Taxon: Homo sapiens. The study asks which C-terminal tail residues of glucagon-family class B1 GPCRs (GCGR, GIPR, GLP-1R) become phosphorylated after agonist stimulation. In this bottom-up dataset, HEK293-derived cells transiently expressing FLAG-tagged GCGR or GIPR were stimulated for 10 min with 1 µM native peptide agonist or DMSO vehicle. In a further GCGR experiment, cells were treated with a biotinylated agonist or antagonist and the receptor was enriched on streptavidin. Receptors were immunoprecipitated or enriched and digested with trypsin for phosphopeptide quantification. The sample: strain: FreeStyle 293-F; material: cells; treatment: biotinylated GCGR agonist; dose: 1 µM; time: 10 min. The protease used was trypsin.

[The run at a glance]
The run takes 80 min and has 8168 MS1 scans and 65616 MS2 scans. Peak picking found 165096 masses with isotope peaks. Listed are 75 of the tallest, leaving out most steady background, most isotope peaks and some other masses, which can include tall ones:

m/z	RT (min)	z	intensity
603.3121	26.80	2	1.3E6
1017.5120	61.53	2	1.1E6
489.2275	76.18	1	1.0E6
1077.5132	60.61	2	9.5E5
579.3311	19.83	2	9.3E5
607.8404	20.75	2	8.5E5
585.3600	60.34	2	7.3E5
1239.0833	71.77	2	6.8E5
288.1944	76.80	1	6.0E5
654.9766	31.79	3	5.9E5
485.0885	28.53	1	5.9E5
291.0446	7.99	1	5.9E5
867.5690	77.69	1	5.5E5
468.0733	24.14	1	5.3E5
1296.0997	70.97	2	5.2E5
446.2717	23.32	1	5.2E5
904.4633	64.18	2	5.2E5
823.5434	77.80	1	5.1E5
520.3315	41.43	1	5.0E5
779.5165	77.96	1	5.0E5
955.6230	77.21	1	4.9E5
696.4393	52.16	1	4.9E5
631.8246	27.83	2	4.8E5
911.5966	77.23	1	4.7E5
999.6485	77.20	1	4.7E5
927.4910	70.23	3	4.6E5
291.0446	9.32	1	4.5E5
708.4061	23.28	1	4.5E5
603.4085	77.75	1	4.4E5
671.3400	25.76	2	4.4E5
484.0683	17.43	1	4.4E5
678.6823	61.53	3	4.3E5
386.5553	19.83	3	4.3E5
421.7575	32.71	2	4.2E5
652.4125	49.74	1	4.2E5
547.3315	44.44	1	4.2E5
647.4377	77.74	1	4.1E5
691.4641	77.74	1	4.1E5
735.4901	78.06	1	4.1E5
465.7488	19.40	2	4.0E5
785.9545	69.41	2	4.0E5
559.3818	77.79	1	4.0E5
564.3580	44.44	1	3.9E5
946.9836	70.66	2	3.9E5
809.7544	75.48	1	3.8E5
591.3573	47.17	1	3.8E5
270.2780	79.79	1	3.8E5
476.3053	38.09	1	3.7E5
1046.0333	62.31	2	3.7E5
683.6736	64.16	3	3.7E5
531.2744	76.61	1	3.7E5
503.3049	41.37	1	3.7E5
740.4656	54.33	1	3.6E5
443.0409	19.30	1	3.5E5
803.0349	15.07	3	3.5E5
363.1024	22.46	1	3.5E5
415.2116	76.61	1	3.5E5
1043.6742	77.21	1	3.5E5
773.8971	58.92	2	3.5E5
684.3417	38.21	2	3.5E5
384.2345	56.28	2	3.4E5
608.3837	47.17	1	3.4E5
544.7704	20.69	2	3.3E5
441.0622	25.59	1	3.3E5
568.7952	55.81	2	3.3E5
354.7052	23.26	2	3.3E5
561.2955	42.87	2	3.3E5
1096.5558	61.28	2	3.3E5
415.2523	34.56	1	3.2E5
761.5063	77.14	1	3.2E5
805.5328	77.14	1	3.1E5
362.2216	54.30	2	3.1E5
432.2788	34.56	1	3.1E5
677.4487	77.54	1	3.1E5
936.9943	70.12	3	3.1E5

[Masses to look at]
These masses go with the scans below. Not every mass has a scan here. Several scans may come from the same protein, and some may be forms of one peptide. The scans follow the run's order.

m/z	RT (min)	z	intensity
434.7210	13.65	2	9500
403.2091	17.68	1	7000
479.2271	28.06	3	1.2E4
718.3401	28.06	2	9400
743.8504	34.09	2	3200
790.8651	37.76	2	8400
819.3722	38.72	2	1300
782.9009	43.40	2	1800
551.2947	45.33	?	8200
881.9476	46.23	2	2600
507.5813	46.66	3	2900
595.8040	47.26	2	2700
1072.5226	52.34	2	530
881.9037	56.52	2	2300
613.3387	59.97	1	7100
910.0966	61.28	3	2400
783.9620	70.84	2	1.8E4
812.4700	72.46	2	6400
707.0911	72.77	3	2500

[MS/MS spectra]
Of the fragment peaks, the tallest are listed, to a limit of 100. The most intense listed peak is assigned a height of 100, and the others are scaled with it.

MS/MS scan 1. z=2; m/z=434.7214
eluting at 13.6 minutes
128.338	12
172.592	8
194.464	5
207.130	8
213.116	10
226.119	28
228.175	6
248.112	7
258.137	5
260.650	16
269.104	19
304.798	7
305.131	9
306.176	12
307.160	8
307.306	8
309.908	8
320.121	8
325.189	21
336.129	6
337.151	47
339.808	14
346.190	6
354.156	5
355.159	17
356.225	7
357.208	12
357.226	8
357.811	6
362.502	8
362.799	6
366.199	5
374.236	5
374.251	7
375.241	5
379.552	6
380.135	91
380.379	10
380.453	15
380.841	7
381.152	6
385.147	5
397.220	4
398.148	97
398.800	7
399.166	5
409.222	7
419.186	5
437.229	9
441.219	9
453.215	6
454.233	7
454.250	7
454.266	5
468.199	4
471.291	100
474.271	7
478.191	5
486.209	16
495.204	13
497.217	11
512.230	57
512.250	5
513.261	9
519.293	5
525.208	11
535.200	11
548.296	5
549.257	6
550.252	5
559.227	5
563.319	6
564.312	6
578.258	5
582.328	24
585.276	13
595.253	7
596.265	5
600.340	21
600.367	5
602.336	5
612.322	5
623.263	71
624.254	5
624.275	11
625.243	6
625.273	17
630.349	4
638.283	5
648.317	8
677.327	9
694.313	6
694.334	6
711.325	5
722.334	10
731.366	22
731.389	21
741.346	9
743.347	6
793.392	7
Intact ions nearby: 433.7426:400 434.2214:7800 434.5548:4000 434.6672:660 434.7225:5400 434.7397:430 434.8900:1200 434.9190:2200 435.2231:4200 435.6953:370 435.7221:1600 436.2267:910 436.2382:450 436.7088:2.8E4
Assignment: HMEPQVK
How sure: 99%
Source protein: Mitochondrial import inner membrane translocase subunit TIM14 (DNAJC19, Q96DA6)
What each peak is: 269.104 is b_2; 325.189 is PQV internal; 337.151 is EPQ-H2O internal; 355.159 is EPQ internal; 356.225 is y_3-H2O; 357.208 is y_3-NH3; 374.236 is y_3; 380.135 is b_3-H2O; 398.148 is b_3; 454.266 is y_4-NH3; 471.291 is y_4; 495.204 is b_4; 582.328 is y_5-H2O; 600.340 is y_5; 623.263 is b_5; 694.334 is a_6; 722.334 is b_6; 731.366 is y_6

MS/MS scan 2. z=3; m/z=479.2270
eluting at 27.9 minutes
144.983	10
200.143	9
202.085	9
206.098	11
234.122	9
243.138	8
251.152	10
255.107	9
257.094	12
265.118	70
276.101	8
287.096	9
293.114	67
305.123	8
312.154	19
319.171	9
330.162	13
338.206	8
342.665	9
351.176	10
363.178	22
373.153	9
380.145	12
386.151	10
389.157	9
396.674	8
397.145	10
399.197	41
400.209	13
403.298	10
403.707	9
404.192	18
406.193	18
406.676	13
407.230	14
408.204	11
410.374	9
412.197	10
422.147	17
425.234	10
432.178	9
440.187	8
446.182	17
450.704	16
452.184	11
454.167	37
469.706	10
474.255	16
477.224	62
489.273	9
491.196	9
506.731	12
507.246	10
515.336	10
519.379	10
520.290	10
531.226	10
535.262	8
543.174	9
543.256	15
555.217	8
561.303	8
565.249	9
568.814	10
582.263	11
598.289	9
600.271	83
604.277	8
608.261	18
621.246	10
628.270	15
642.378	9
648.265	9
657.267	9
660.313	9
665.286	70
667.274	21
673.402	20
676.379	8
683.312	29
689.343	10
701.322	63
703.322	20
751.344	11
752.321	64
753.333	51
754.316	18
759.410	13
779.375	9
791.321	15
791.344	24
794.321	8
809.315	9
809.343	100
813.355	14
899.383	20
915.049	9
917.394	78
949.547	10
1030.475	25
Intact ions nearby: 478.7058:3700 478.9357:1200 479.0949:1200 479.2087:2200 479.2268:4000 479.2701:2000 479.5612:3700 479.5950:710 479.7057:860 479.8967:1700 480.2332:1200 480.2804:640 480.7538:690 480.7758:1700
Assignment: YELISETGGSHDK
How sure: 99%
Source protein: Interleukin enhancer-binding factor 3 (ILF3, Q12906) (or a close relative)
What each peak is: 265.118 is a_2; 293.114 is b_2; 312.154 is ISE-H2O internal; 330.162 is ISE internal; 397.145 is GSHD internal; 399.197 is y_3; 406.193 is b_3; 406.676 is y_8-H2O 2+; 506.731 is y_10-H2O 2+; 543.256 is y_5; 582.263 is y_6-H2O; 600.271 is y_6; 683.312 is y_7-H2O; 701.322 is y_7; 899.383 is y_9-H2O; 917.394 is y_9; 1030.475 is y_10
Apparently also in the isolation window: FGSGMNMGR, charge 2, m/z 478.71; its peaks: 363.178 is y_3; 477.224 is y_4; 608.261 is y_5; 665.286 is y_6; 752.321 is y_7; 809.343 is y_8

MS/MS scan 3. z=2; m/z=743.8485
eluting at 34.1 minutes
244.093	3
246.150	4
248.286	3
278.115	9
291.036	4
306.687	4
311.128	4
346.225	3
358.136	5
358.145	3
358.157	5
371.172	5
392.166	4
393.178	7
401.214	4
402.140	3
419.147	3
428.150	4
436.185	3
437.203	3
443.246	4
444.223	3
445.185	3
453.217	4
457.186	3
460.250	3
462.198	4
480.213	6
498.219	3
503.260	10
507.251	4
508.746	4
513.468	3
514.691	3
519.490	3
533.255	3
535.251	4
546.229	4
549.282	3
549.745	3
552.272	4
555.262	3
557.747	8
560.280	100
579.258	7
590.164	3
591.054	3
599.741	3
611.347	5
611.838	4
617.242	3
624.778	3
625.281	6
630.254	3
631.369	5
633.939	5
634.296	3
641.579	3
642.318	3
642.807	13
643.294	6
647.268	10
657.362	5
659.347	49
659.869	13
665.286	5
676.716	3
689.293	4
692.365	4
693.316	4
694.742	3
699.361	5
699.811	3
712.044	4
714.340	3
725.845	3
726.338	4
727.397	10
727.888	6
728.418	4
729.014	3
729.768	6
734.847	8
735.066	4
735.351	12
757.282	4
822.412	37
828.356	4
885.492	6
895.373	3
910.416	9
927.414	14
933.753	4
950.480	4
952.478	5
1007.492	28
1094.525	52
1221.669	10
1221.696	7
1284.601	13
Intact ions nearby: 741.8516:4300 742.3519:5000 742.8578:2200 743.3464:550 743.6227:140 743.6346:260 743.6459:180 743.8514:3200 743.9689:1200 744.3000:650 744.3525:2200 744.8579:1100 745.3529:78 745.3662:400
Assignment: unassigned

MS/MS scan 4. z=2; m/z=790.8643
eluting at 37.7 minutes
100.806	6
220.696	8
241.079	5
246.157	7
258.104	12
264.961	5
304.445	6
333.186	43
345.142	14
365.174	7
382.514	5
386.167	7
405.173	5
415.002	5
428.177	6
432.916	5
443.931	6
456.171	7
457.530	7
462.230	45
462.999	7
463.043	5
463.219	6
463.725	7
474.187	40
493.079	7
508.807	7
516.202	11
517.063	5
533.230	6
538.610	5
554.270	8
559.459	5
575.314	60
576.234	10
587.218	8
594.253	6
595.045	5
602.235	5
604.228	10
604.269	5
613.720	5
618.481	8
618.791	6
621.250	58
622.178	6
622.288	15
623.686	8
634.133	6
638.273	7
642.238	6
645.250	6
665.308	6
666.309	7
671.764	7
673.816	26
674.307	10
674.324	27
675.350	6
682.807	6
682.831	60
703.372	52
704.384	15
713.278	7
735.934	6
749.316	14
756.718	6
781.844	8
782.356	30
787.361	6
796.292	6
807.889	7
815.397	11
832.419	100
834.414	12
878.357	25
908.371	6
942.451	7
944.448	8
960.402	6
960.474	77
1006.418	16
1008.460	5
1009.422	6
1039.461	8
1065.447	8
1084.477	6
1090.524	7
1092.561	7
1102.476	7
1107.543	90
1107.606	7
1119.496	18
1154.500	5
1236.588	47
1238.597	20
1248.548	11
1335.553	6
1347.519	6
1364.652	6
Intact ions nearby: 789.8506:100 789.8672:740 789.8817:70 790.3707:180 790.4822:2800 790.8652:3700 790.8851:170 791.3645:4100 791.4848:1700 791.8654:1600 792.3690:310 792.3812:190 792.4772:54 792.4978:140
Assignment: SEQEFQEQLESAR
How sure: 99%
Source protein: Methylcrotonoyl-CoA carboxylase subunit alpha, mitochondrial (MCCC1, Q96RQ3)
What each peak is: 246.157 is y_2; 333.186 is y_3; 345.142 is b_3; 386.167 is QEQ internal; 456.171 is b_4-H2O; 462.230 is y_4; 474.187 is b_4; 554.270 is y_9 2+; 575.314 is y_5; 604.228 is b_5-NH3; 618.791 is y_10 2+; 621.250 is b_5; 673.816 is y_11-H2O 2+; 674.307 is y_11-NH3 2+; 674.324 is y_11-H2O 2+ iso1; 682.831 is y_11 2+; 703.372 is y_6; 749.316 is b_6; 781.844 is p-H2O 2+; 782.356 is p-NH3 2+; 815.397 is y_7-NH3; 832.419 is y_7; 878.357 is b_7; 942.451 is y_8-H2O; 960.474 is y_8; 1006.418 is b_8; 1090.524 is y_9-NH3; 1102.476 is b_9-NH3; 1107.543 is y_9; 1119.496 is b_9; 1236.588 is y_10; 1248.548 is b_10; 1335.553 is b_11; 1364.652 is y_11

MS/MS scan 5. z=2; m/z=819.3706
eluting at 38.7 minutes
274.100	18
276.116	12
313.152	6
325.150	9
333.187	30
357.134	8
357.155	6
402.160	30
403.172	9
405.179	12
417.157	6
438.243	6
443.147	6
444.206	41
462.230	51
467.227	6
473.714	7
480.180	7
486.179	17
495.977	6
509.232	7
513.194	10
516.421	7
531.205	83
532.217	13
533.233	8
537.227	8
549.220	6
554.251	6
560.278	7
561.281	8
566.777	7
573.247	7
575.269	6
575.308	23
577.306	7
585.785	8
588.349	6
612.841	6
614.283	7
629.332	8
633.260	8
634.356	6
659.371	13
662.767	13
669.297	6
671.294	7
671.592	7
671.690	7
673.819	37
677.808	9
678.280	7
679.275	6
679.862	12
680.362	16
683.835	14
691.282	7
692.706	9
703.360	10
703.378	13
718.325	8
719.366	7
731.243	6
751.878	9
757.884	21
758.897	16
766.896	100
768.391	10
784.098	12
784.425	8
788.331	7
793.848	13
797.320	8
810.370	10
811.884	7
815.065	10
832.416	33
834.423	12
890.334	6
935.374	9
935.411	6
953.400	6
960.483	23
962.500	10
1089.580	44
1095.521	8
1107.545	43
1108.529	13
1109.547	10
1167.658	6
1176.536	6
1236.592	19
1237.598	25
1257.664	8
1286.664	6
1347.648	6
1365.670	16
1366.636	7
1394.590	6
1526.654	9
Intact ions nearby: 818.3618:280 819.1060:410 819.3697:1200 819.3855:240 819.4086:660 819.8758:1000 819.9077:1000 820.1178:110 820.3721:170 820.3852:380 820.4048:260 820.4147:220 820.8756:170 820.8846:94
Against scan 4, this peptide measures about 57.01 Da heavier. The peaks in common include scan 4's y_3, y_4, y_5, y_6, y_7, y_8, y_9 and y_10. Shifted by that mass: scan 4's b_3 to 402.160, b_4 to 531.205, b_7 to 935.374.
Assignment: [+57.0215]-SEQEFQEQLESAR
How sure: 70%
Source protein: Methylcrotonoyl-CoA carboxylase subunit alpha, mitochondrial (MCCC1, Q96RQ3), if the peptide is right
What each peak is: 274.100 is b_2; 333.187 is y_3; 402.160 is b_3; 405.179 is QEF internal; 462.230 is y_4; 513.194 is b_4-H2O; 531.205 is b_4; 533.233 is QEFQ internal; 575.308 is y_5; 673.819 is y_11-H2O 2+; 678.280 is b_5; 703.378 is y_6; 788.331 is b_6-H2O; 810.370 is p-H2O 2+; 832.416 is y_7; 935.374 is b_7; 960.483 is y_8; 1107.545 is y_9; 1176.536 is b_9; 1236.592 is y_10; 1237.598 is y_10 iso1

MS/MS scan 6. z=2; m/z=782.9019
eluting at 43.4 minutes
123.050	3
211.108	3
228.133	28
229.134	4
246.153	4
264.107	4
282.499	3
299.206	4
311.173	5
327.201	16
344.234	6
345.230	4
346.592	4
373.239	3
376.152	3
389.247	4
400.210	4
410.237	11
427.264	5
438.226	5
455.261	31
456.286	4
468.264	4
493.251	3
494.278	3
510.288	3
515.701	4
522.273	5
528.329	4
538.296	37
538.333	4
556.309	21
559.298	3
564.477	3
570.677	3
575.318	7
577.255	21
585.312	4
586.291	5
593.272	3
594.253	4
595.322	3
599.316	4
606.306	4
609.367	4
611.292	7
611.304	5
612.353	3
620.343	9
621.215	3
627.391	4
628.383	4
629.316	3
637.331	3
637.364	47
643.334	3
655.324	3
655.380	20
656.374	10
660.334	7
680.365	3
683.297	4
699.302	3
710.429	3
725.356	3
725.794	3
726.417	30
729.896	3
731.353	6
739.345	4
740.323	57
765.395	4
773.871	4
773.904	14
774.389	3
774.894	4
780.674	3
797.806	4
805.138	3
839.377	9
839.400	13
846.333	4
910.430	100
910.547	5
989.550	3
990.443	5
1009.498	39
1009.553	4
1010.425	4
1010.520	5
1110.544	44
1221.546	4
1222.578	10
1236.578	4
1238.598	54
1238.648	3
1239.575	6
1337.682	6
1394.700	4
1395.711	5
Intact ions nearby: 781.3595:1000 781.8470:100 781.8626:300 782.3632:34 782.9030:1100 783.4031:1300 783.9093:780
Assignment: [+57.0215]-LGVQTVAVYSEADR
How sure: 90%
Source protein: Methylcrotonoyl-CoA carboxylase subunit alpha, mitochondrial (MCCC1, Q96RQ3)
What each peak is: 228.133 is b_2; 299.206 is a_3; 327.201 is b_3; 427.264 is a_4; 455.261 is b_4; 538.296 is b_5-H2O; 556.309 is b_5; 577.255 is y_5; 611.292 is y_11-NH3 2+; 637.364 is b_6-H2O; 655.380 is b_6; 660.334 is y_12-H2O 2+; 726.417 is b_7; 740.323 is y_6; 773.904 is p-H2O 2+; 774.389 is p-NH3 2+; 774.894 is p-NH3 2+ iso1; 839.400 is y_7; 910.430 is y_8; 1009.498 is y_9; 1110.544 is y_10; 1238.598 is y_11; 1337.682 is y_12; 1394.700 is y_13; 1395.711 is y_13 iso1

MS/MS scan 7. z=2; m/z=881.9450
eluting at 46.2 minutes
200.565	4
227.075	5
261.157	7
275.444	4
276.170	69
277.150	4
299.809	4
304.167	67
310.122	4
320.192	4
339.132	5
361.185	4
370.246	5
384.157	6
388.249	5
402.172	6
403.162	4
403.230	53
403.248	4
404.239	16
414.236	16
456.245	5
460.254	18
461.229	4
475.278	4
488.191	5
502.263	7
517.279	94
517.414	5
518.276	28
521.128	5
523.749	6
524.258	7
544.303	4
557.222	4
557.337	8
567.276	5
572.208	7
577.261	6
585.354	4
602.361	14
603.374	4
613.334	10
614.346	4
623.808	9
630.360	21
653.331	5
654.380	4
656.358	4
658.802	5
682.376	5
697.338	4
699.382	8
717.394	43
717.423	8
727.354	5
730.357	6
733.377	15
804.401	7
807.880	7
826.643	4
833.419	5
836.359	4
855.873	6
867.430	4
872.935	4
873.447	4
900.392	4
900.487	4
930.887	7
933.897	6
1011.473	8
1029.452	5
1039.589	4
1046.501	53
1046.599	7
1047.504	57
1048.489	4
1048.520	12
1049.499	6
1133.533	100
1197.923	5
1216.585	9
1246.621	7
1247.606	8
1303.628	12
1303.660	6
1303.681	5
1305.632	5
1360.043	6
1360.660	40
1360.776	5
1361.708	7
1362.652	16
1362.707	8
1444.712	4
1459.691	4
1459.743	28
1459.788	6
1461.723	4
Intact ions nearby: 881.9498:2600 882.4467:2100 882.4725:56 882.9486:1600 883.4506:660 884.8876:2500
Assignment: [+57.0215]-VFVGGLSPDTSEEQIK
How sure: 70%
Source protein: Heterogeneous nuclear ribonucleoprotein D-like (HNRNPDL, O14979), if the peptide is right
What each peak is: 276.170 is a_2; 304.167 is b_2; 361.185 is FVGG internal; 370.246 is y_3-H2O; 388.249 is y_3; 403.230 is b_3; 460.254 is b_4; 517.279 is b_5; 523.749 is y_9 2+; 567.276 is y_10 2+; 623.808 is y_11 2+; 630.360 is b_6; 699.382 is b_7-H2O; 717.394 is b_7; 730.357 is y_14 2+; 733.377 is y_6; 872.935 is p-H2O 2+; 873.447 is p-NH3 2+; 1046.501 is y_9; 1047.504 is y_9 iso1; 1133.533 is y_10; 1246.621 is y_11; 1303.628 is y_12; 1360.660 is y_13; 1459.743 is y_14

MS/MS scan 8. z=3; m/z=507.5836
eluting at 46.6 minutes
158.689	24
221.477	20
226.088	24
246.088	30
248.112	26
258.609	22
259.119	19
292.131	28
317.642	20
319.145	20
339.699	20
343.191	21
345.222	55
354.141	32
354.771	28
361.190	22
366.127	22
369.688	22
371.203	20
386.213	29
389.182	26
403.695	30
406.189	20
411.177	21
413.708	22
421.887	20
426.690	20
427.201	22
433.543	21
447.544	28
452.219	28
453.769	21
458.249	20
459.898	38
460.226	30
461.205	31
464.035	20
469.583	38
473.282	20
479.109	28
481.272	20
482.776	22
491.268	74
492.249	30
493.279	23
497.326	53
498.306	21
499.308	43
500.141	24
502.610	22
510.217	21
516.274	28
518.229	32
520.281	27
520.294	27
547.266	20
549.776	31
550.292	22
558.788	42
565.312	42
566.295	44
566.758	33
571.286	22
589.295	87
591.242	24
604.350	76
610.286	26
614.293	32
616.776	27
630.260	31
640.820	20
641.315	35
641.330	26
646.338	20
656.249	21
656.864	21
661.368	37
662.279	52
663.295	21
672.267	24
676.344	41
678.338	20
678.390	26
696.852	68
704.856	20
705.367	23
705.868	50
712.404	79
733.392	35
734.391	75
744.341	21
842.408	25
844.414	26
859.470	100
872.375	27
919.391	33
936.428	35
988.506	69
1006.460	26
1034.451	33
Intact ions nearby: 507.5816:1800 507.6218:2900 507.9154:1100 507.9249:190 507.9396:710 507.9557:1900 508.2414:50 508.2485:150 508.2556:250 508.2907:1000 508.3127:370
Assignment: unidentified

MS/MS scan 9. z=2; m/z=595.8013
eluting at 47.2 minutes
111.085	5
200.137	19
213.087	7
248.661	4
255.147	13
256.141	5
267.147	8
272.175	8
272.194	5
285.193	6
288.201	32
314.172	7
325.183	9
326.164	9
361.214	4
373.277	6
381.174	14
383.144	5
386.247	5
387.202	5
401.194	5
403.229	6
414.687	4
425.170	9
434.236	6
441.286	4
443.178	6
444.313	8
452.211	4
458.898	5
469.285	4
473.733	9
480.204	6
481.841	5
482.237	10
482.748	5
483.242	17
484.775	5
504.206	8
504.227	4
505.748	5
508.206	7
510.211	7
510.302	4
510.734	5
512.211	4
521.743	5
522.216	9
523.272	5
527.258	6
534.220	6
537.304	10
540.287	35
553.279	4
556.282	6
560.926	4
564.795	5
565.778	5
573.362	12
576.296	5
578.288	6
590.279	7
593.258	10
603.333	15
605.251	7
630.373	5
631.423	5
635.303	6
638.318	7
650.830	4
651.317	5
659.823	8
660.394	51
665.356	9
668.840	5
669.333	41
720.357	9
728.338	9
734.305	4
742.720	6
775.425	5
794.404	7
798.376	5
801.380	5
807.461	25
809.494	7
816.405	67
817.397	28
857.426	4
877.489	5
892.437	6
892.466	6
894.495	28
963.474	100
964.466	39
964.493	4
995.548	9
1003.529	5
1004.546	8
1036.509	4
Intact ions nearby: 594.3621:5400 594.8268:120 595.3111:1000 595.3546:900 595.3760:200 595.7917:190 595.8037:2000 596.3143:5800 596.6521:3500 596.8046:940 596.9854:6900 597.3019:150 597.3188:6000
Assignment: [+57.0215]-GLFFEHDLR
How sure: 65%
Source protein: Protein CASC3 (CASC3, O15234), if the peptide is right
What each peak is: 200.137 is a_2; 288.201 is y_2; 326.164 is y_5-H2O 2+; 403.229 is y_3; 452.211 is b_7 2+; 473.733 is y_7-NH3 2+; 482.237 is y_7 2+; 523.272 is y_4-NH3; 540.287 is y_4; 651.317 is b_5; 669.333 is y_5; 798.376 is y_6-H2O; 816.405 is y_6; 963.474 is y_7

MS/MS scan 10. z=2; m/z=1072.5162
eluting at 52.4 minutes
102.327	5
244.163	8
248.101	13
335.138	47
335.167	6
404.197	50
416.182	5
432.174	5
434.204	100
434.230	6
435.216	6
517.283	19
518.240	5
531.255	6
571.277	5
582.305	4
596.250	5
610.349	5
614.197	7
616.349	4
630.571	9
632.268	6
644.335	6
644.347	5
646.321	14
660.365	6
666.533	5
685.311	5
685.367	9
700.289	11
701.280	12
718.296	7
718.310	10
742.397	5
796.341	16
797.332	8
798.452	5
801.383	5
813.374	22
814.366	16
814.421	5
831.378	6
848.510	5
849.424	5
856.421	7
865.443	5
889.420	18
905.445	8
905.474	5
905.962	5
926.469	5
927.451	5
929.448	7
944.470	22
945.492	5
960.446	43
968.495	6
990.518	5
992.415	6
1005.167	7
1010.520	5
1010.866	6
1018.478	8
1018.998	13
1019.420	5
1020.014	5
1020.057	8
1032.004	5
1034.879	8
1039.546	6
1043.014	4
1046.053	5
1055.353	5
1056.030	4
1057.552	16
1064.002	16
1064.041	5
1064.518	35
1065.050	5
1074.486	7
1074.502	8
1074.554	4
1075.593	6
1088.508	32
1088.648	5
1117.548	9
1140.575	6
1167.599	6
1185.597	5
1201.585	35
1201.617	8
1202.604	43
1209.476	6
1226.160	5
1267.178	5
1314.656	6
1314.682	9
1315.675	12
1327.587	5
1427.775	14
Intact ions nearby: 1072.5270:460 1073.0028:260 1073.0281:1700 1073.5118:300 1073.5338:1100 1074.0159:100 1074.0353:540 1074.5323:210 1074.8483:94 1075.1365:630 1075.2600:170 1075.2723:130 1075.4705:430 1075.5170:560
Assignment: [+57.0215]-YNVPISSADIAQNQEFYK
How sure: 25%
Source protein: Forkhead box protein P1 (FOXP1, Q9H334), if the peptide is right
What each peak is: 335.138 is b_2; 434.204 is b_3; 531.255 is b_4; 644.335 is b_5; 801.383 is b_7-NH3; 905.445 is y_16 2+; 1064.002 is p-NH3 2+; 1117.548 is b_10; 1140.575 is y_9

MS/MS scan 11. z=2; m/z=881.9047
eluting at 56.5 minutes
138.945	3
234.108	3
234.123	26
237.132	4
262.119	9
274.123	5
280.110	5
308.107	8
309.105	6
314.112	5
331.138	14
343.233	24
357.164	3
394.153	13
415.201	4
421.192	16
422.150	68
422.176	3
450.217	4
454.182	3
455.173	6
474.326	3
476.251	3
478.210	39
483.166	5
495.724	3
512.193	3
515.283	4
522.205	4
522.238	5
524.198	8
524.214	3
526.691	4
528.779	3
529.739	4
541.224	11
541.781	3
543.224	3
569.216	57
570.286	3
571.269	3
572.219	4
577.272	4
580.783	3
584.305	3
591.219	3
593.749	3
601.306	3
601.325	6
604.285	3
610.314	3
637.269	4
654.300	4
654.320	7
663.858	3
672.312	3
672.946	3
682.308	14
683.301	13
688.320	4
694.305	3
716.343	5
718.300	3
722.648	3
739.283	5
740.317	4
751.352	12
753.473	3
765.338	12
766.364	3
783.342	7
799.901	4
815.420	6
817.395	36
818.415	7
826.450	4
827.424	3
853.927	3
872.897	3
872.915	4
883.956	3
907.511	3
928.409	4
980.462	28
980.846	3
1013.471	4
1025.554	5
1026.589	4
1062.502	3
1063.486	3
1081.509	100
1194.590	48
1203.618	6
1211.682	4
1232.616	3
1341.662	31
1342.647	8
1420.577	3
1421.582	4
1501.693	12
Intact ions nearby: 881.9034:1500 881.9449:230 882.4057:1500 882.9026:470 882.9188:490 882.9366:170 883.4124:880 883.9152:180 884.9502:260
Assignment: [+57.0215]-GFC[+57.0215]FITYTDEEPVK
How sure: 75%
Source protein: Heterogeneous nuclear ribonucleoprotein D-like (HNRNPDL, O14979), if the peptide is right
What each peak is: 234.123 is a_2; 262.119 is b_2; 280.110 is FC[+57.0215]-CO internal; 308.107 is FC[+57.0215] internal; 343.233 is y_3; 394.153 is a_3; 421.192 is C[+57.0215]FI internal; 422.150 is b_3; 455.173 is FC[+57.0215]F internal; 522.238 is C[+57.0215]FIT internal; 541.224 is a_4; 569.216 is b_4; 601.325 is y_5; 682.308 is b_5; 716.343 is y_6; 751.352 is y_12 2+; 765.338 is b_6-H2O; 783.342 is b_6; 817.395 is y_7; 872.897 is p-H2O 2+; 928.409 is b_7-H2O; 980.462 is y_8; 1063.486 is y_9-H2O; 1081.509 is y_9; 1194.590 is y_10; 1341.662 is y_11; 1420.577 is b_11; 1421.582 is b_11 iso1; 1501.693 is y_12

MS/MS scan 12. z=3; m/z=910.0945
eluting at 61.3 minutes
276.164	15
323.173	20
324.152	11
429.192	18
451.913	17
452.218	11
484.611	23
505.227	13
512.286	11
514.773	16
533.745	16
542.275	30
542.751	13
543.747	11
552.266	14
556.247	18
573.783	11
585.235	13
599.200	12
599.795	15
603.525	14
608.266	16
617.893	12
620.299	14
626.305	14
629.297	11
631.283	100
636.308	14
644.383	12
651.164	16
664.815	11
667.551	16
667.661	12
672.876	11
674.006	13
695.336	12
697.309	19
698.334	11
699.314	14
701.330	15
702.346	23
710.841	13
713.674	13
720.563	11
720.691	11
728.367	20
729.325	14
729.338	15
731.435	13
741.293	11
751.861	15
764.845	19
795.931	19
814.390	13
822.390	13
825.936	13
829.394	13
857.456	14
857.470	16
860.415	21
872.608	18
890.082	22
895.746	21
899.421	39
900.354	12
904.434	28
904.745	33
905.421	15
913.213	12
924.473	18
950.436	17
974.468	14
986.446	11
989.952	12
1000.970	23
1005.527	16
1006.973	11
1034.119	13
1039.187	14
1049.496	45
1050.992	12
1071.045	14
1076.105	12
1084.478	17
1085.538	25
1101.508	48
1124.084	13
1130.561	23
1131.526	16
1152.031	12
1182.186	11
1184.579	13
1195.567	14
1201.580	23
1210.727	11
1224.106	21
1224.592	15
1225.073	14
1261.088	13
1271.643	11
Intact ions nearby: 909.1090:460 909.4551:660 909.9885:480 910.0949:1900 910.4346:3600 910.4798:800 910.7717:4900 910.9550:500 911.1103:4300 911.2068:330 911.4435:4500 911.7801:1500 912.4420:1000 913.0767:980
Assignment: H[+57.0215]SSVYPTQEELEAVQNMVSHTER
How sure: 35%
Close rivals: [+57.0215]-HSSVYPTQEELEAVQNMVSHTER, 25%
The doubt is over which residue is modified.
Source protein: Interleukin enhancer-binding factor 3 (ILF3, Q12906), if the peptide is right
What each peak is under the best match: 542.275 is y_4; 542.751 is y_9-NH3 2+; 543.747 is b_9 2+; 608.266 is b_10 2+; 629.297 is y_5; 631.283 is b_5; 636.308 is y_11 2+; 664.815 is b_11 2+; 698.334 is PTQEEL internal; 728.367 is y_6; 729.325 is b_12 2+; 764.845 is b_13 2+; 814.390 is b_14 2+; 829.394 is b_7; 904.434 is p-NH3 3+; 950.436 is y_16 2+; 1000.970 is b_17 2+; 1049.496 is y_18 2+; 1084.478 is y_9-NH3; 1101.508 is y_9

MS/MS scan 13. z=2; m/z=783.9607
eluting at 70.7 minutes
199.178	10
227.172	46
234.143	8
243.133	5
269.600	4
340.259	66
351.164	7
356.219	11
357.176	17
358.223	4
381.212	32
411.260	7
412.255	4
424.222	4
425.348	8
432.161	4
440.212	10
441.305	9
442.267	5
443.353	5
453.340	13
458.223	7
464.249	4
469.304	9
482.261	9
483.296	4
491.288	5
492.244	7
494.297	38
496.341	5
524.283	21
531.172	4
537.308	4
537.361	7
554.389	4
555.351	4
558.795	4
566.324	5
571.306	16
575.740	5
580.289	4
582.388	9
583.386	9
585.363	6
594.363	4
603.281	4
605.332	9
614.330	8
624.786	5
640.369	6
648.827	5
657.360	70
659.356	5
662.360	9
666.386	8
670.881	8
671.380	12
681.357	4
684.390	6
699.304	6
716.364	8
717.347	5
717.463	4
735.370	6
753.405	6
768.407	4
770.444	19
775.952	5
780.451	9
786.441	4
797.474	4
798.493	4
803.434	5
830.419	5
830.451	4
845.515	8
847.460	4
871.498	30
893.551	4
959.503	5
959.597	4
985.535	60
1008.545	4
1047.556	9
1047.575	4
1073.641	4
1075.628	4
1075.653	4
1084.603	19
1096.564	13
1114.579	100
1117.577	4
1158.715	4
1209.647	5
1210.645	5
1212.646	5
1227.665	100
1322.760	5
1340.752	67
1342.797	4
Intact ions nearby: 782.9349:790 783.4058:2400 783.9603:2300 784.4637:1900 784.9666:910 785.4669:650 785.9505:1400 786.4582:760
Assignment: LIILENTIYLFSK
How sure: 99%
Source protein: Methylcrotonoyl-CoA carboxylase subunit alpha, mitochondrial (MCCC1, Q96RQ3)
What each peak is: 199.178 is a_2; 227.172 is b_2; 234.143 is y_2; 243.133 is LE internal; 340.259 is b_3; 356.219 is ILE internal; 357.176 is LEN internal; 381.212 is y_3; 424.222 is YLF internal; 425.348 is a_4; 453.340 is b_4; 458.223 is LENT internal; 469.304 is IILE internal; 491.288 is TIYL internal; 492.244 is NTIY internal; 494.297 is y_4; 537.308 is IYLF internal; 554.389 is a_5; 582.388 is b_5; 605.332 is y_10-H2O 2+; 614.330 is y_10 2+; 657.360 is y_5; 662.360 is y_11-NH3 2+; 670.881 is y_11 2+; 671.380 is y_11 2+ iso1; 753.405 is y_6-NH3; 770.444 is y_6; 780.451 is b_7-NH3; 797.474 is b_7; 871.498 is y_7; 893.551 is b_8-NH3; 985.535 is y_8; 1073.641 is b_9; 1096.564 is y_9-H2O; 1114.579 is y_9; 1209.647 is y_10-H2O; 1210.645 is y_10-NH3; 1227.665 is y_10; 1322.760 is y_11-H2O; 1340.752 is y_11

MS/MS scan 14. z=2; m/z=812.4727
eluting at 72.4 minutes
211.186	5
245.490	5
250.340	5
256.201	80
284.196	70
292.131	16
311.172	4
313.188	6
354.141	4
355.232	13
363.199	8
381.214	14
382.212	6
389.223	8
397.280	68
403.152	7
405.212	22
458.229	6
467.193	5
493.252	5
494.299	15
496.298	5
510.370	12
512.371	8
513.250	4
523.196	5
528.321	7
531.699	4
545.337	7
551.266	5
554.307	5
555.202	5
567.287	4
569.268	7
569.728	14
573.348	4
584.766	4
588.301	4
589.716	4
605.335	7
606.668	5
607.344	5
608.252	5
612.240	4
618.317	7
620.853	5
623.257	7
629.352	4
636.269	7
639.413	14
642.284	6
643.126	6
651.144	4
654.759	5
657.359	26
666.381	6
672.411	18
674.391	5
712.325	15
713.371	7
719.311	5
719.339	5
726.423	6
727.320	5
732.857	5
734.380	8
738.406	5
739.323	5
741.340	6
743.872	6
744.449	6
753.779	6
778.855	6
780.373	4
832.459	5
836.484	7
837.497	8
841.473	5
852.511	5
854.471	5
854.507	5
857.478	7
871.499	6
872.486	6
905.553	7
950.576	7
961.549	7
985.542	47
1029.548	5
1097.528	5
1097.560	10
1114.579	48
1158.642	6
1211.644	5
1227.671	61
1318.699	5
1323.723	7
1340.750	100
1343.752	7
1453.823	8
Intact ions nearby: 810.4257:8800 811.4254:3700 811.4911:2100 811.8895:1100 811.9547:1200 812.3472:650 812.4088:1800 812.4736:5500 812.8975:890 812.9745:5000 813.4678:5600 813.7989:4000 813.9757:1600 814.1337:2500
Compared with scan 13, this peptide measures about 57.02 Da heavier. The peaks in common include that scan's y_3, y_4, y_5, y_7, y_8, y_9, y_10 and y_11. Shifted by that mass: that scan's b_2 to 284.196, b_3 to 397.280, b_4 to 510.370, b_5 to 639.413, b_7 to 854.507.
Assignment: [+57.0215]-LIILENTIYLFSK
How sure: 80%
Source protein: Methylcrotonoyl-CoA carboxylase subunit alpha, mitochondrial (MCCC1, Q96RQ3), if the peptide is right
What each peak is: 256.201 is a_2; 284.196 is b_2; 363.199 is y_3-H2O; 381.214 is y_3; 397.280 is b_3; 458.229 is LENT internal; 494.299 is y_4; 510.370 is b_4; 605.335 is y_10-H2O 2+; 639.413 is b_5; 657.359 is y_5; 836.484 is b_7-H2O; 854.471 is y_7-NH3; 854.507 is b_7; 871.499 is y_7; 985.542 is y_8; 1097.560 is y_9-NH3; 1114.579 is y_9; 1227.671 is y_10; 1323.723 is y_11-NH3; 1340.750 is y_11; 1453.823 is y_12

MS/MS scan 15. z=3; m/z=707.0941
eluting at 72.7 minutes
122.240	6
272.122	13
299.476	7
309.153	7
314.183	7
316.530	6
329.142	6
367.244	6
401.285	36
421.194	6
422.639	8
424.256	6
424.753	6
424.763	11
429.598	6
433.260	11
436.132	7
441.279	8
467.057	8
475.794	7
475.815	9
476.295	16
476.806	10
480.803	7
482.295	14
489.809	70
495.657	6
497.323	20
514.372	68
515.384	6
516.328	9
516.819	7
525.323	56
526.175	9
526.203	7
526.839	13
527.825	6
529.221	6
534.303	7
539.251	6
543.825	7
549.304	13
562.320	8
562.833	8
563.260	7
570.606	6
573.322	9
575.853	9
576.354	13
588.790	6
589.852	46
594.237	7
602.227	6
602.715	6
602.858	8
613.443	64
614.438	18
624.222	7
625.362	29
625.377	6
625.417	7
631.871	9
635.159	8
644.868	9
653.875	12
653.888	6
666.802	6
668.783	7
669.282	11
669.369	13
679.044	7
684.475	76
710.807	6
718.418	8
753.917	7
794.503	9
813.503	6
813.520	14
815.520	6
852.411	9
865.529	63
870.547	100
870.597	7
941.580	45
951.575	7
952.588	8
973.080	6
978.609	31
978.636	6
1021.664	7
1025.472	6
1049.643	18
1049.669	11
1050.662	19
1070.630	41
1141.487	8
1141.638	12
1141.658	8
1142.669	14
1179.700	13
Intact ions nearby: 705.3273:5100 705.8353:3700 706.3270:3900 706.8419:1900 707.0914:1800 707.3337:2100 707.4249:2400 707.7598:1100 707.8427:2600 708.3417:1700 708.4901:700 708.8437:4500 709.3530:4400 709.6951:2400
Assignment: VQLRPLSALAEAGEAVLLLR
How sure: 99%
Source protein: Uncharacterized protein KIAA2013 (KIAA2013, Q8IYS2)
What each peak is: 272.122 is AEA internal; 367.244 is LRP internal; 401.285 is y_3; 424.256 is b_8-H2O 2+; 424.753 is b_8-NH3 2+; 433.260 is b_8 2+; 480.803 is b_9-H2O 2+; 482.295 is PLSAL internal; 489.809 is b_9 2+; 497.323 is b_4; 514.372 is y_4; 516.328 is b_10-H2O 2+; 516.819 is b_10-NH3 2+; 525.323 is b_10 2+; 562.320 is y_11-H2O 2+; 576.354 is b_5-H2O; 589.852 is b_11 2+; 613.443 is y_5; 625.362 is b_12 2+; 644.868 is b_13-H2O 2+; 653.875 is b_13 2+; 684.475 is y_6; 753.917 is b_15 2+; 794.503 is b_7; 813.520 is y_7; 865.529 is b_8; 870.547 is y_8; 941.580 is y_9; 973.080 is b_19 2+; 978.609 is b_9; 1049.643 is b_10; 1070.630 is y_10; 1141.658 is y_11

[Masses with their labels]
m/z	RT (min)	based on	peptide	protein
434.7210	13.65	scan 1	HMEPQVK	DNAJC19
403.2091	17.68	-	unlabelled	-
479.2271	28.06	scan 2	YELISETGGSHDK	ILF3 (or a close relative)
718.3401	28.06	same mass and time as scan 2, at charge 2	YELISETGGSHDK	ILF3 (or a close relative)
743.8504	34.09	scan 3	unlabelled	-
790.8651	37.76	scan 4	SEQEFQEQLESAR	MCCC1
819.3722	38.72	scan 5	[+57.0215]-SEQEFQEQLESAR (uncertain)	MCCC1, if the peptide is right
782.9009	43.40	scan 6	[+57.0215]-LGVQTVAVYSEADR	MCCC1
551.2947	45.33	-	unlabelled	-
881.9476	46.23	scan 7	[+57.0215]-VFVGGLSPDTSEEQIK (uncertain)	HNRNPDL, if the peptide is right
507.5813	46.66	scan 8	unlabelled	-
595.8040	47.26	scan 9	[+57.0215]-GLFFEHDLR (uncertain)	CASC3, if the peptide is right
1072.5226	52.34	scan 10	[+57.0215]-YNVPISSADIAQNQEFYK (only a guess)	FOXP1, if the peptide is right
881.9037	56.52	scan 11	[+57.0215]-GFC[+57.0215]FITYTDEEPVK (uncertain)	HNRNPDL, if the peptide is right
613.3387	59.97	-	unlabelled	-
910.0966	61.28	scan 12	H[+57.0215]SSVYPTQEELEAVQNMVSHTER (only a guess)	ILF3, if the peptide is right
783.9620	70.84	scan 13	LIILENTIYLFSK	MCCC1
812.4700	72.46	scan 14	[+57.0215]-LIILENTIYLFSK (uncertain)	MCCC1, if the peptide is right
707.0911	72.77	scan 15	VQLRPLSALAEAGEAVLLLR	KIAA2013

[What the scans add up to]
- Scans 4, 6 and 13: 3 peptides of Methylcrotonoyl-CoA carboxylase subunit alpha, mitochondrial (MCCC1, Q96RQ3). These scans cover residues 71-84, 220-232 and 611-623 of its 725 residues. Scans 5 and 14 may belong here too.